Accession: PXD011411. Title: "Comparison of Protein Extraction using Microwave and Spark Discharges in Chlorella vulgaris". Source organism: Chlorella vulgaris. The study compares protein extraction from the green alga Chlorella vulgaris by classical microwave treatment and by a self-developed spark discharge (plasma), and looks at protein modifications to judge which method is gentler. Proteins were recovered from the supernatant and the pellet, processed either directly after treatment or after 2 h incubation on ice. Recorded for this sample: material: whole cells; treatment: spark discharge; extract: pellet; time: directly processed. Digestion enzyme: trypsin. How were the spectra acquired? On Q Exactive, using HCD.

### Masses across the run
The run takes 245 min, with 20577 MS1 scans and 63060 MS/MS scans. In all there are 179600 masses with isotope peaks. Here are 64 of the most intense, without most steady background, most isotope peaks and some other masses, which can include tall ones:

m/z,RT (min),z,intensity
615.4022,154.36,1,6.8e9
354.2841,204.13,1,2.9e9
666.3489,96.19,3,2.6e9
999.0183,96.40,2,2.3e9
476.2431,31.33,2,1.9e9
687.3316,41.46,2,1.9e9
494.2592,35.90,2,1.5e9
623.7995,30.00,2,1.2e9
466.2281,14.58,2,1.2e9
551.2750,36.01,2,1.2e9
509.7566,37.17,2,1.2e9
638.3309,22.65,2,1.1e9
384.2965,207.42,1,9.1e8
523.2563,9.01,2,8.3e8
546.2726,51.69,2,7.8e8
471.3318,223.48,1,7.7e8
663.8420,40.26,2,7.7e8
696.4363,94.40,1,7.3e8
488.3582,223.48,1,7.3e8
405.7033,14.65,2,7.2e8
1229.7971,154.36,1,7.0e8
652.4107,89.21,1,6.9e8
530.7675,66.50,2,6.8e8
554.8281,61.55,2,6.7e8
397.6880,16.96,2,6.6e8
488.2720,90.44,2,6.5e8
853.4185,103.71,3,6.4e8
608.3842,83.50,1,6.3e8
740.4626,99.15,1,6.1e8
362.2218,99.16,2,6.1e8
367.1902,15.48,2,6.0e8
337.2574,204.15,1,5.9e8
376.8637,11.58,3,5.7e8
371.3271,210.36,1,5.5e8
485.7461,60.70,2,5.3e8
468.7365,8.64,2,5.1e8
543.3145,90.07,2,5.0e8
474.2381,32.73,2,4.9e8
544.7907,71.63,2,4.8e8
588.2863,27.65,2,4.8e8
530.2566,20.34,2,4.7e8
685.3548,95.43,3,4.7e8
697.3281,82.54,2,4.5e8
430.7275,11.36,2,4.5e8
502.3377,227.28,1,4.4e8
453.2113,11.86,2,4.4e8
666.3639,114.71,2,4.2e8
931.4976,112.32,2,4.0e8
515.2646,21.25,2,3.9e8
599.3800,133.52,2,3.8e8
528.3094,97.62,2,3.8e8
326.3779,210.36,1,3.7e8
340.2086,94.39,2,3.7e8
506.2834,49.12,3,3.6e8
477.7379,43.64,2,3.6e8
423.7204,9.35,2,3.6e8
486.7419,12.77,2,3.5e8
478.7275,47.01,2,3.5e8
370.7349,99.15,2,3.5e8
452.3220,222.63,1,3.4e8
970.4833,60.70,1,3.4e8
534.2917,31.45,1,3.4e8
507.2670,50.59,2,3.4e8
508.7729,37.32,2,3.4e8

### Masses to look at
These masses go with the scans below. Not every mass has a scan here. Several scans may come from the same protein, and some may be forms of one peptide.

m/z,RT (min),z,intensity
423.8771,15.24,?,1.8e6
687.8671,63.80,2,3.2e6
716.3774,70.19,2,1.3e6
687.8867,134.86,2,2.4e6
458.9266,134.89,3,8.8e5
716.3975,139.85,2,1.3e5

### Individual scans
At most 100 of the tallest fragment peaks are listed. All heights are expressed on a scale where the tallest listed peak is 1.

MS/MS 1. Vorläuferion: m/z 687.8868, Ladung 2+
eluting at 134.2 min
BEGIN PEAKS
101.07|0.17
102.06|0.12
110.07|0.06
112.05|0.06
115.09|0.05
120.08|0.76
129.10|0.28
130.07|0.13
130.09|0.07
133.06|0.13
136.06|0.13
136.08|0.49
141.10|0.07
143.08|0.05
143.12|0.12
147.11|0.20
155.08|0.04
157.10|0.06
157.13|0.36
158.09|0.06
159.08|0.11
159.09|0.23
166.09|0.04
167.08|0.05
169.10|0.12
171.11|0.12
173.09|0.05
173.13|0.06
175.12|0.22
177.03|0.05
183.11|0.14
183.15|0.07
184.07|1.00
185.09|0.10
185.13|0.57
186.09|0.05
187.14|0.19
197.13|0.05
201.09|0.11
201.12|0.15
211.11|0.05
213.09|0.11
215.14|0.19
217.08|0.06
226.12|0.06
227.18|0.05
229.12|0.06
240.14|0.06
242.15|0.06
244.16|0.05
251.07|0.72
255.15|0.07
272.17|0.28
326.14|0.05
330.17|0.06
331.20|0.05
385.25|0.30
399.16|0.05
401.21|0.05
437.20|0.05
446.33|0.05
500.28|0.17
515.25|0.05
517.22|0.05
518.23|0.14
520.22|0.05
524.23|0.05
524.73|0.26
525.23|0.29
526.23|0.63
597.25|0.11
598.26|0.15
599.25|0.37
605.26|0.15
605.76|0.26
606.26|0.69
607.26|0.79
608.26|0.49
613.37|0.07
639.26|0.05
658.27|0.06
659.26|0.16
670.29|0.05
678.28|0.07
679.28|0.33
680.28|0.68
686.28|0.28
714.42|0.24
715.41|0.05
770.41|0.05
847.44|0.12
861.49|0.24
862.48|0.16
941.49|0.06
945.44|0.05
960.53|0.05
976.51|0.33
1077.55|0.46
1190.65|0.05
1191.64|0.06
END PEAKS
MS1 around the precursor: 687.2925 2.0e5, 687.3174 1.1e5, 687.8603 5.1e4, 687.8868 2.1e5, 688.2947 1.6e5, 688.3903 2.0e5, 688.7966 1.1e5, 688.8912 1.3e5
First choice: LALTDFTIDIPR
Match probability: 99%
Fragment assignments: [(175.12, "y(1)"), (272.17, "y(2)"), (385.25, "y(3)"), (500.28, "y(4)"), (613.37, "y(5)"), (714.42, "y(6)"), (861.49, "y(7)"), (976.51, "y(8)"), (1077.55, "y(9)"), (1190.65, "y(10)"), (185.13, "b(2)"), (158.09, "y(1)-NH3"), (255.15, "y(2)-NH3"), (157.13, "a(2)"), (330.17, "internal LTD"), (401.21, "internal ALTD"), (120.08, "imm(F)")]

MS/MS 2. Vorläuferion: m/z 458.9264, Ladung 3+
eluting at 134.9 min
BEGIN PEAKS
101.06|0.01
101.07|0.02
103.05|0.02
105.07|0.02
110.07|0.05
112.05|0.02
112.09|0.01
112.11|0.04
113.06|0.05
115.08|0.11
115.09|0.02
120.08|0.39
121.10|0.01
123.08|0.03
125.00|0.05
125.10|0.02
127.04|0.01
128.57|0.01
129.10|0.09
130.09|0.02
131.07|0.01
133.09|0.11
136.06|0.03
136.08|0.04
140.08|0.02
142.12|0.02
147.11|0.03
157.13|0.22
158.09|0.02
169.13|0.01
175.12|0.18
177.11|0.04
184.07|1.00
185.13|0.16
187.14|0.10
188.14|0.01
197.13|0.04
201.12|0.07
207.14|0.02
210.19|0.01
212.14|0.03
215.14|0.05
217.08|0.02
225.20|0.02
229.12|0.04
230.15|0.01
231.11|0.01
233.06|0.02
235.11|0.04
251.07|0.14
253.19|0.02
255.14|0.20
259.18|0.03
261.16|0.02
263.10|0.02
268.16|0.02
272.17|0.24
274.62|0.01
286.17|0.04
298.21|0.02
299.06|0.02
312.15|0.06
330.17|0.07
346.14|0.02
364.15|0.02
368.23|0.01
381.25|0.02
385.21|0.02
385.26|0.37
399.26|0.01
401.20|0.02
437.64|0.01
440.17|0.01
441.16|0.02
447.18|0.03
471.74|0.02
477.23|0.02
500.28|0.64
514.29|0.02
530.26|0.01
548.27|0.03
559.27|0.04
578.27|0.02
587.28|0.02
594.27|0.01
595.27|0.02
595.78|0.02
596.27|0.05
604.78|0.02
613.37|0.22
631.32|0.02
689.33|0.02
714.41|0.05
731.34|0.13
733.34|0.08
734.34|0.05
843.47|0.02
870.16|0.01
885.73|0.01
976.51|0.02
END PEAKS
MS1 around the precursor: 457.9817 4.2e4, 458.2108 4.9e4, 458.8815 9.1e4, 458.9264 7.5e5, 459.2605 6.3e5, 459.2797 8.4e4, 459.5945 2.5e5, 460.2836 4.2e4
The same neutral mass as scan 1, in a different charge state. Shared peaks include that scan's b(2), y(1), y(2), y(3), y(4), y(5), y(6) and y(8).
First choice: LALTDFTIDIPR
Match probability: 99%
Fragment assignments: [(175.12, "y(1)"), (272.17, "y(2)"), (385.26, "y(3)"), (500.28, "y(4)"), (613.37, "y(5)"), (714.41, "y(6)"), (976.51, "y(8)"), (185.13, "b(2)"), (298.21, "b(3)"), (399.26, "b(4)"), (514.29, "b(5)"), (158.09, "y(1)-NH3"), (255.14, "y(2)-NH3"), (368.23, "y(3)-NH3"), (843.47, "y(7)-H2O"), (381.25, "b(4)-H2O"), (157.13, "a(2)"), (187.14, "internal LT-CO"), (197.13, "internal LT-H2O"), (201.12, "internal ID-CO"), (215.14, "internal LT"), (217.08, "internal TD"), (229.12, "internal ID"), (235.11, "internal DF-CO"), (263.10, "internal DF"), (268.16, "internal ALT-H2O"), (286.17, "internal ALT"), (312.15, "internal LTD-H2O"), (330.17, "internal LTD"), (346.14, "internal TDF-H2O"), (364.15, "internal TDF"), (477.23, "internal LTDF"), (112.09, "imm(R-NH3)"), (120.08, "imm(F)")]

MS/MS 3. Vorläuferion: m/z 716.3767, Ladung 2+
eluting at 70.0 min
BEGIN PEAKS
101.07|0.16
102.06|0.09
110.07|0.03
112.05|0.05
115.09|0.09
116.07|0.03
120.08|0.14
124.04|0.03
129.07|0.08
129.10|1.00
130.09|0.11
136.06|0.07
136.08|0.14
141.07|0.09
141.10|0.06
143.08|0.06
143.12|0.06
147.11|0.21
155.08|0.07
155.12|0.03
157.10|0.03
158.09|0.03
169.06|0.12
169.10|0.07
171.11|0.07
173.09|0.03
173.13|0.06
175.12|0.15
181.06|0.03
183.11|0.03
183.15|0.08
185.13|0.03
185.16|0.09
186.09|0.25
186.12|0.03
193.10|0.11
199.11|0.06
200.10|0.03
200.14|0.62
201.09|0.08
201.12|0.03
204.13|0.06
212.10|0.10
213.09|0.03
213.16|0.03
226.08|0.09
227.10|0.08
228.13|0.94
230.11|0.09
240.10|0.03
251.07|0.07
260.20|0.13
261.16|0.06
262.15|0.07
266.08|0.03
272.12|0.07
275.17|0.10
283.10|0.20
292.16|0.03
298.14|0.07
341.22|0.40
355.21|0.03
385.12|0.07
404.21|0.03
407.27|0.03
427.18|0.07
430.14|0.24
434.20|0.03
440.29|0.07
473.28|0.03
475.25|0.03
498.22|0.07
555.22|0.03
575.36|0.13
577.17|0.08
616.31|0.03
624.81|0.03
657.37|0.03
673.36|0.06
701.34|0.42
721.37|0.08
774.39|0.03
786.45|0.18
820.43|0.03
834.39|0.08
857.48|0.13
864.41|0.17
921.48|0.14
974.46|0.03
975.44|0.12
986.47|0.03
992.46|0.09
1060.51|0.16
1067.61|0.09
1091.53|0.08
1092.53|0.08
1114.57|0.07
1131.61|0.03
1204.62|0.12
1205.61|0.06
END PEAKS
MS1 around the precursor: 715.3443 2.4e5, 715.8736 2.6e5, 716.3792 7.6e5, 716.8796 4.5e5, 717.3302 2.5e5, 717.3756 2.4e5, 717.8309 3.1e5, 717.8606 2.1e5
First choice: (+57.02)-VALVQYPEAEAGK
Match probability: 85%
Fragment assignments: [(147.11, "y(1)"), (204.13, "y(2)"), (275.17, "y(3)"), (404.21, "y(4)"), (475.25, "y(5)"), (701.34, "y(7)"), (864.41, "y(8)"), (992.46, "y(9)"), (1091.53, "y(10)"), (1204.62, "y(11)"), (157.10, "b(1)"), (228.13, "b(2)"), (341.22, "b(3)"), (440.29, "b(4)"), (130.09, "y(1)-NH3"), (186.12, "y(2)-H2O"), (974.46, "y(9)-H2O"), (975.44, "y(9)-NH3"), (129.10, "a(1)"), (200.14, "a(2)"), (129.07, "internal AG"), (173.09, "internal EA-CO"), (185.13, "internal AL"), (185.16, "internal LV-CO"), (199.11, "internal PE-CO"), (201.09, "internal EA"), (213.16, "internal LV"), (227.10, "internal PE"), (272.12, "internal AEA"), (298.14, "internal PEA"), (427.18, "internal PEAE"), (498.22, "internal PEAEA"), (101.07, "imm(Q)"), (102.06, "imm(E)"), (136.08, "imm(Y)")]

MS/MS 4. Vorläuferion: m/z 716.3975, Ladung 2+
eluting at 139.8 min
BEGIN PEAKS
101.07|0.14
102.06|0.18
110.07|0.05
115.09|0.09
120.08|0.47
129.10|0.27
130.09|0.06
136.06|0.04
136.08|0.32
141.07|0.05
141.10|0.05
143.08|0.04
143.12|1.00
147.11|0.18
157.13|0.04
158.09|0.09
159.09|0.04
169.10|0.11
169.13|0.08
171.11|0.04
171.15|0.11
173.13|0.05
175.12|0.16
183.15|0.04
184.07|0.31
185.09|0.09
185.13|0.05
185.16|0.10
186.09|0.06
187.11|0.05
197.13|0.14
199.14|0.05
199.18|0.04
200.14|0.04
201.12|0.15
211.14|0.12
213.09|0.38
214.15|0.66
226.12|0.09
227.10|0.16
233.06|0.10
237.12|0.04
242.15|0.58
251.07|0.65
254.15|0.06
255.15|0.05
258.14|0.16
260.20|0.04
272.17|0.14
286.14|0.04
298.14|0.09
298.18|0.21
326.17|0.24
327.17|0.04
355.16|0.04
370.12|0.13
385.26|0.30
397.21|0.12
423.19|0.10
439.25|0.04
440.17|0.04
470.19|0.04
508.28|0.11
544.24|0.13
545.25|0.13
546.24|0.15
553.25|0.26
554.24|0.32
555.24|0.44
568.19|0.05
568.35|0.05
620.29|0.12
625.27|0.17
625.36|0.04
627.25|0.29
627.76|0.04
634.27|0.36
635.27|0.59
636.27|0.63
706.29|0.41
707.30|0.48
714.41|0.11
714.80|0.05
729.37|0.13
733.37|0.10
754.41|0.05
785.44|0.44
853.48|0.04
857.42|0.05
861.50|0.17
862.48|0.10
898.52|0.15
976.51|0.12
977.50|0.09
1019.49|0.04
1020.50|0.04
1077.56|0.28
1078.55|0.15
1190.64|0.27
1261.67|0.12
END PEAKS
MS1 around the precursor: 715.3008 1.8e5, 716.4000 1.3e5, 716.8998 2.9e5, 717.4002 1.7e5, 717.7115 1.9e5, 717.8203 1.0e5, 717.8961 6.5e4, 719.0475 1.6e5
Compared with scan 1, the neutral mass is about 57.02 Da heavier. Recurring here: scan 1's y(1), y(2), y(3), y(6), y(8), y(9) and y(10). Moved by the same mass: scan 1's b(2) to 242.15.
First choice: (+57.02)-LALTDFTIDIPR
Match probability: 85%
Fragment assignments: [(175.12, "y(1)"), (272.17, "y(2)"), (385.26, "y(3)"), (714.41, "y(6)"), (976.51, "y(8)"), (1077.56, "y(9)"), (1190.64, "y(10)"), (1261.67, "y(11)"), (171.11, "b(1)"), (242.15, "b(2)"), (158.09, "y(1)-NH3"), (255.15, "y(2)-NH3"), (143.12, "a(1)"), (214.15, "a(2)"), (326.17, "internal DIP"), (439.25, "internal IDIP"), (120.08, "imm(F)")]

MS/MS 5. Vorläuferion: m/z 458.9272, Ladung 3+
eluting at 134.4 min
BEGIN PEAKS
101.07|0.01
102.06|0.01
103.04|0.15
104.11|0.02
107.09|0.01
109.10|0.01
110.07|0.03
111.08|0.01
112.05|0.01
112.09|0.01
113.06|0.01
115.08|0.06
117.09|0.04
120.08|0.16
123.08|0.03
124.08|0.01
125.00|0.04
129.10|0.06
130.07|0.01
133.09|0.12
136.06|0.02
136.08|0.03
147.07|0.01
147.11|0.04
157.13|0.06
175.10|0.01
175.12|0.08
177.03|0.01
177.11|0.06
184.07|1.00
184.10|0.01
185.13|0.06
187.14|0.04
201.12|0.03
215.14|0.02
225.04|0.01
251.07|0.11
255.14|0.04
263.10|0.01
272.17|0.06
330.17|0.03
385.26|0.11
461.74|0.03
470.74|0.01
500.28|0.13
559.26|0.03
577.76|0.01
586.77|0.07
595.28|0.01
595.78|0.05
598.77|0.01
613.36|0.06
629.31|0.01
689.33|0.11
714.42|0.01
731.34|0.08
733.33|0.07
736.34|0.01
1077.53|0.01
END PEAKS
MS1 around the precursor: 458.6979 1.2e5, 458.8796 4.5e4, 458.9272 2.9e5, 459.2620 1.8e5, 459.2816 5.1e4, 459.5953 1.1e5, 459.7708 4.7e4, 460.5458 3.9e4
Same neutral mass as scan 1, at another charge and at about the same time. Shared peaks include scan 1's b(2), y(1), y(2), y(3), y(4), y(5) and y(6).
First choice: LALTDFTIDIPR
Match probability: 99%
Fragment assignments: [(175.12, "y(1)"), (272.17, "y(2)"), (385.26, "y(3)"), (500.28, "y(4)"), (613.36, "y(5)"), (714.42, "y(6)"), (185.13, "b(2)"), (255.14, "y(2)-NH3"), (157.13, "a(2)"), (330.17, "internal LTD"), (112.09, "imm(R-NH3)"), (120.08, "imm(F)")]

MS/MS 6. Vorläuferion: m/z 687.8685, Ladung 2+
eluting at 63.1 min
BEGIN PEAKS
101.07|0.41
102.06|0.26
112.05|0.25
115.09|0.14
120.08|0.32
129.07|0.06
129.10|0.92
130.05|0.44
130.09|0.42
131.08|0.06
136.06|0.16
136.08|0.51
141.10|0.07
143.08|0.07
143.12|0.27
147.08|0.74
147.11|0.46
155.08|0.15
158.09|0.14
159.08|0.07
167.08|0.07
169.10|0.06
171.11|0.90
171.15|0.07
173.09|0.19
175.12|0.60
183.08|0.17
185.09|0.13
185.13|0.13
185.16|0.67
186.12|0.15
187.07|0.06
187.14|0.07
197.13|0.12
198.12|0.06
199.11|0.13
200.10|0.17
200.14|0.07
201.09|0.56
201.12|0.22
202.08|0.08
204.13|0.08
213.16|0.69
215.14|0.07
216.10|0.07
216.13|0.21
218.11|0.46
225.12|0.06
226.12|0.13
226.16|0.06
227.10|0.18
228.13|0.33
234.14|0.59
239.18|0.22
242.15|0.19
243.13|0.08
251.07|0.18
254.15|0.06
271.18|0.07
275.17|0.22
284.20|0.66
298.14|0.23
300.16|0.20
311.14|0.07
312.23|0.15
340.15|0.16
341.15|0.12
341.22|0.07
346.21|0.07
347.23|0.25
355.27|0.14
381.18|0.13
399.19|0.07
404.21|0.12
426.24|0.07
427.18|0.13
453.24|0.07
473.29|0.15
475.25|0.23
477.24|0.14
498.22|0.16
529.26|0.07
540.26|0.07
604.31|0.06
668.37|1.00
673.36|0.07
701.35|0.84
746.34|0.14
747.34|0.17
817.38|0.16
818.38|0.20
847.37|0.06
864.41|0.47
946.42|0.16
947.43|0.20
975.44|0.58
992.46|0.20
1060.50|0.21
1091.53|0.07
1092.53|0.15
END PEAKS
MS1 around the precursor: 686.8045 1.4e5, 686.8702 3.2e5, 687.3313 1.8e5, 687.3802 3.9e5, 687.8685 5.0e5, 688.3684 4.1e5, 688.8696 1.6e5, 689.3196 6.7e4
Against scan 3, this peptide measures about 57.02 Da lighter. Shared peaks include that scan's y(2), y(3), y(4), y(5), y(7), y(8), y(9) and y(10). Moved by the same mass: scan 3's b(2) to 171.11, b(3) to 284.20.
First choice: VALVQYPEAEAGK
Match probability: 99%
Fragment assignments: [(147.11, "y(1)"), (204.13, "y(2)"), (275.17, "y(3)"), (404.21, "y(4)"), (475.25, "y(5)"), (701.35, "y(7)"), (864.41, "y(8)"), (992.46, "y(9)"), (1091.53, "y(10)"), (171.11, "b(2)"), (284.20, "b(3)"), (129.10, "y(1)-H2O"), (130.09, "y(1)-NH3"), (186.12, "y(2)-H2O"), (847.37, "y(8)-NH3"), (975.44, "y(9)-NH3"), (143.12, "a(2)"), (298.14, "internal PEA"), (341.22, "internal LVQ"), (427.18, "internal PEAE"), (498.22, "internal PEAEA"), (101.07, "imm(Q)"), (102.06, "imm(E)"), (136.08, "imm(Y)")]

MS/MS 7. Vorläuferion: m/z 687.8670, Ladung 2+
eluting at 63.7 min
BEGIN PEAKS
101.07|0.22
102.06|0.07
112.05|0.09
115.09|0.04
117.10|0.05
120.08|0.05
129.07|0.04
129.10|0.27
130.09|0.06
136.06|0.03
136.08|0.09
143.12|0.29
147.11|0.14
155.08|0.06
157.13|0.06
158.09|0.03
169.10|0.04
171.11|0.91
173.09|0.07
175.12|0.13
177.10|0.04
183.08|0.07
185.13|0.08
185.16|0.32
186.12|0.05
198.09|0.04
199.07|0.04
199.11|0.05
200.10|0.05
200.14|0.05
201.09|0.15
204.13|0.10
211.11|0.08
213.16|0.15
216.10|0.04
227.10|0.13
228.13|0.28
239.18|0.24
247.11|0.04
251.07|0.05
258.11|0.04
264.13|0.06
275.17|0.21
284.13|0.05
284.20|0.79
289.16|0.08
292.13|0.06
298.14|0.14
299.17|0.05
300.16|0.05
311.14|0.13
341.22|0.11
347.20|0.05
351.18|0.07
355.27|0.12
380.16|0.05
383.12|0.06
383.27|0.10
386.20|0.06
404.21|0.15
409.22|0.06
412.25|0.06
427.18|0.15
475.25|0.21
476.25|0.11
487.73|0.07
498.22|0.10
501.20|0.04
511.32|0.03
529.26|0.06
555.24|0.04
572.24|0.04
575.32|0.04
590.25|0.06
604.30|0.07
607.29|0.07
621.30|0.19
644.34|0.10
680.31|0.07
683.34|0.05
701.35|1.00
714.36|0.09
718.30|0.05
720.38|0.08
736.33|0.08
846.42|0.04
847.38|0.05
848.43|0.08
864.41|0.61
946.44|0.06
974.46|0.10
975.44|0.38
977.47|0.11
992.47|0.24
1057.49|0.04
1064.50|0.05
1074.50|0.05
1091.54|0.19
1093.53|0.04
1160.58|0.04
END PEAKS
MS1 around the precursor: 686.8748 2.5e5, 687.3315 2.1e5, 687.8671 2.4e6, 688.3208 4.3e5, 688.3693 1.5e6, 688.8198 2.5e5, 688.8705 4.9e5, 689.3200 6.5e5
The same precursor as scan 6. Recurring here: scan 6's y(2), y(3), y(4), y(5), y(7), y(8), y(9) and y(10).
First choice: VALVQYPEAEAGK
Match probability: 99%
Fragment assignments: [(147.11, "y(1)"), (204.13, "y(2)"), (275.17, "y(3)"), (404.21, "y(4)"), (475.25, "y(5)"), (701.35, "y(7)"), (351.18, "y(7)++"), (864.41, "y(8)"), (992.47, "y(9)"), (1091.54, "y(10)"), (171.11, "b(2)"), (284.20, "b(3)"), (383.27, "b(4)"), (511.32, "b(5)"), (129.10, "y(1)-H2O"), (130.09, "y(1)-NH3"), (186.12, "y(2)-H2O"), (386.20, "y(4)-H2O"), (683.34, "y(7)-H2O"), (847.38, "y(8)-NH3"), (974.46, "y(9)-H2O"), (975.44, "y(9)-NH3"), (487.73, "y(9)-H2O++"), (143.12, "a(2)"), (355.27, "a(4)"), (129.07, "internal AG"), (157.13, "internal AL-CO"), (173.09, "internal EA-CO"), (183.08, "internal EA-H2O"), (185.13, "internal AL"), (185.16, "internal LV-CO"), (199.11, "internal PE-CO"), (200.14, "internal VQ-CO"), (201.09, "internal EA"), (213.16, "internal LV"), (227.10, "internal PE"), (228.13, "internal VQ"), (258.11, "internal EAG"), (264.13, "internal QY-CO"), (292.13, "internal QY"), (298.14, "internal PEA"), (341.22, "internal LVQ"), (412.25, "internal ALVQ"), (427.18, "internal PEAE"), (498.22, "internal PEAEA"), (101.07, "imm(Q)"), (102.06, "imm(E)"), (136.08, "imm(Y)")]

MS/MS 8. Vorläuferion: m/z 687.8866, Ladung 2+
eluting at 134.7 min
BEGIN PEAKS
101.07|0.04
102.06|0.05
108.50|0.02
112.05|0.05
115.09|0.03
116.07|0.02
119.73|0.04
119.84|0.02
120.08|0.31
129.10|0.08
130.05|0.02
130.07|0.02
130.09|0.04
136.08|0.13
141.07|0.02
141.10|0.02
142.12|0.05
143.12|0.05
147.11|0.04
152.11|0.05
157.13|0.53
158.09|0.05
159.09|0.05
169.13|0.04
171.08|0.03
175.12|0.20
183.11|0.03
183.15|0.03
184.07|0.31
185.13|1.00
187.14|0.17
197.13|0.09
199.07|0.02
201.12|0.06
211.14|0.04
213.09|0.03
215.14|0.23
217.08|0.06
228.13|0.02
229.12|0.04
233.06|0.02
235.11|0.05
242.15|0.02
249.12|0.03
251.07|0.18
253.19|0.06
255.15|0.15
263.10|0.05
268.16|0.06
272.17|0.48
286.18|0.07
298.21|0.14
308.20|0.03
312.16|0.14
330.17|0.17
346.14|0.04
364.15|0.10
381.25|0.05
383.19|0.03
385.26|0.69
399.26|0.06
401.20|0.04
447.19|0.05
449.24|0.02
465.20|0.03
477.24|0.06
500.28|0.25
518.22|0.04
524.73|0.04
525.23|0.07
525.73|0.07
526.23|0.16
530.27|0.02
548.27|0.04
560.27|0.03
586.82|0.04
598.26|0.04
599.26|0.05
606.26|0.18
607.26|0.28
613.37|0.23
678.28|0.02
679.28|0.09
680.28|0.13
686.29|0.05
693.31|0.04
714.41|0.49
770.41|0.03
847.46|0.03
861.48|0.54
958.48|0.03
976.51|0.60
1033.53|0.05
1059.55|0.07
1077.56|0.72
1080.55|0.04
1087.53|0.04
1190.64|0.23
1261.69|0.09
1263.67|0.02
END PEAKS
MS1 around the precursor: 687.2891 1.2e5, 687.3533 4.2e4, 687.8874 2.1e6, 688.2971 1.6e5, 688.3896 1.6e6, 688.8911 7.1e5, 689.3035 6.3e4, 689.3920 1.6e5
Same precursor as scan 1. Shared peaks include that scan's y(3), y(4), y(5), y(6), y(7), y(8), y(9) and y(10).
First choice: LALTDFTIDIPR
Match probability: 99%
Fragment assignments: [(175.12, "y(1)"), (272.17, "y(2)"), (385.26, "y(3)"), (500.28, "y(4)"), (613.37, "y(5)"), (714.41, "y(6)"), (861.48, "y(7)"), (976.51, "y(8)"), (1077.56, "y(9)"), (1190.64, "y(10)"), (1261.69, "y(11)"), (185.13, "b(2)"), (298.21, "b(3)"), (399.26, "b(4)"), (158.09, "y(1)-NH3"), (255.15, "y(2)-NH3"), (1059.55, "y(9)-H2O"), (586.82, "y(10)-H2O++"), (381.25, "b(4)-H2O"), (157.13, "a(2)"), (183.15, "internal IP-CO"), (187.14, "internal LT-CO"), (197.13, "internal LT-H2O"), (199.07, "internal TD-H2O"), (201.12, "internal ID-CO"), (211.14, "internal IP"), (215.14, "internal LT"), (217.08, "internal TD"), (229.12, "internal ID"), (235.11, "internal DF-CO"), (249.12, "internal FT"), (263.10, "internal DF"), (268.16, "internal ALT-H2O"), (286.18, "internal ALT"), (312.16, "internal LTD-H2O"), (330.17, "internal LTD"), (346.14, "internal TDF-H2O"), (364.15, "internal TDF"), (401.20, "internal ALTD"), (465.20, "internal TDFT"), (477.24, "internal LTDF"), (120.08, "imm(F)")]

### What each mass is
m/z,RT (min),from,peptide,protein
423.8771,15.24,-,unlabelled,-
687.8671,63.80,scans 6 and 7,VALVQYPEAEAGK,Large ribosomal subunit protein eL14 domain-containing protein (A0A9D4YW79)
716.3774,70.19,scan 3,(+57.02)-VALVQYPEAEAGK,Large ribosomal subunit protein eL14 domain-containing protein (A0A9D4YW79)
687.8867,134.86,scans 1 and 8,LALTDFTIDIPR,Large ribosomal subunit protein eL14 domain-containing protein (A0A9D4YW79)
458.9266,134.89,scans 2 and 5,LALTDFTIDIPR,Large ribosomal subunit protein eL14 domain-containing protein (A0A9D4YW79)
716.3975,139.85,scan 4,(+57.02)-LALTDFTIDIPR,Large ribosomal subunit protein eL14 domain-containing protein (A0A9D4YW79)

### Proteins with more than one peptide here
- Scans 1, 2, 3, 4, 5, 6, 7 and 8: 2 peptides of Large ribosomal subunit protein eL14 domain-containing protein (D9Q98_005736, A0A9D4YW79). These scans cover residues 12-24 and 54-65 of its 134 residues.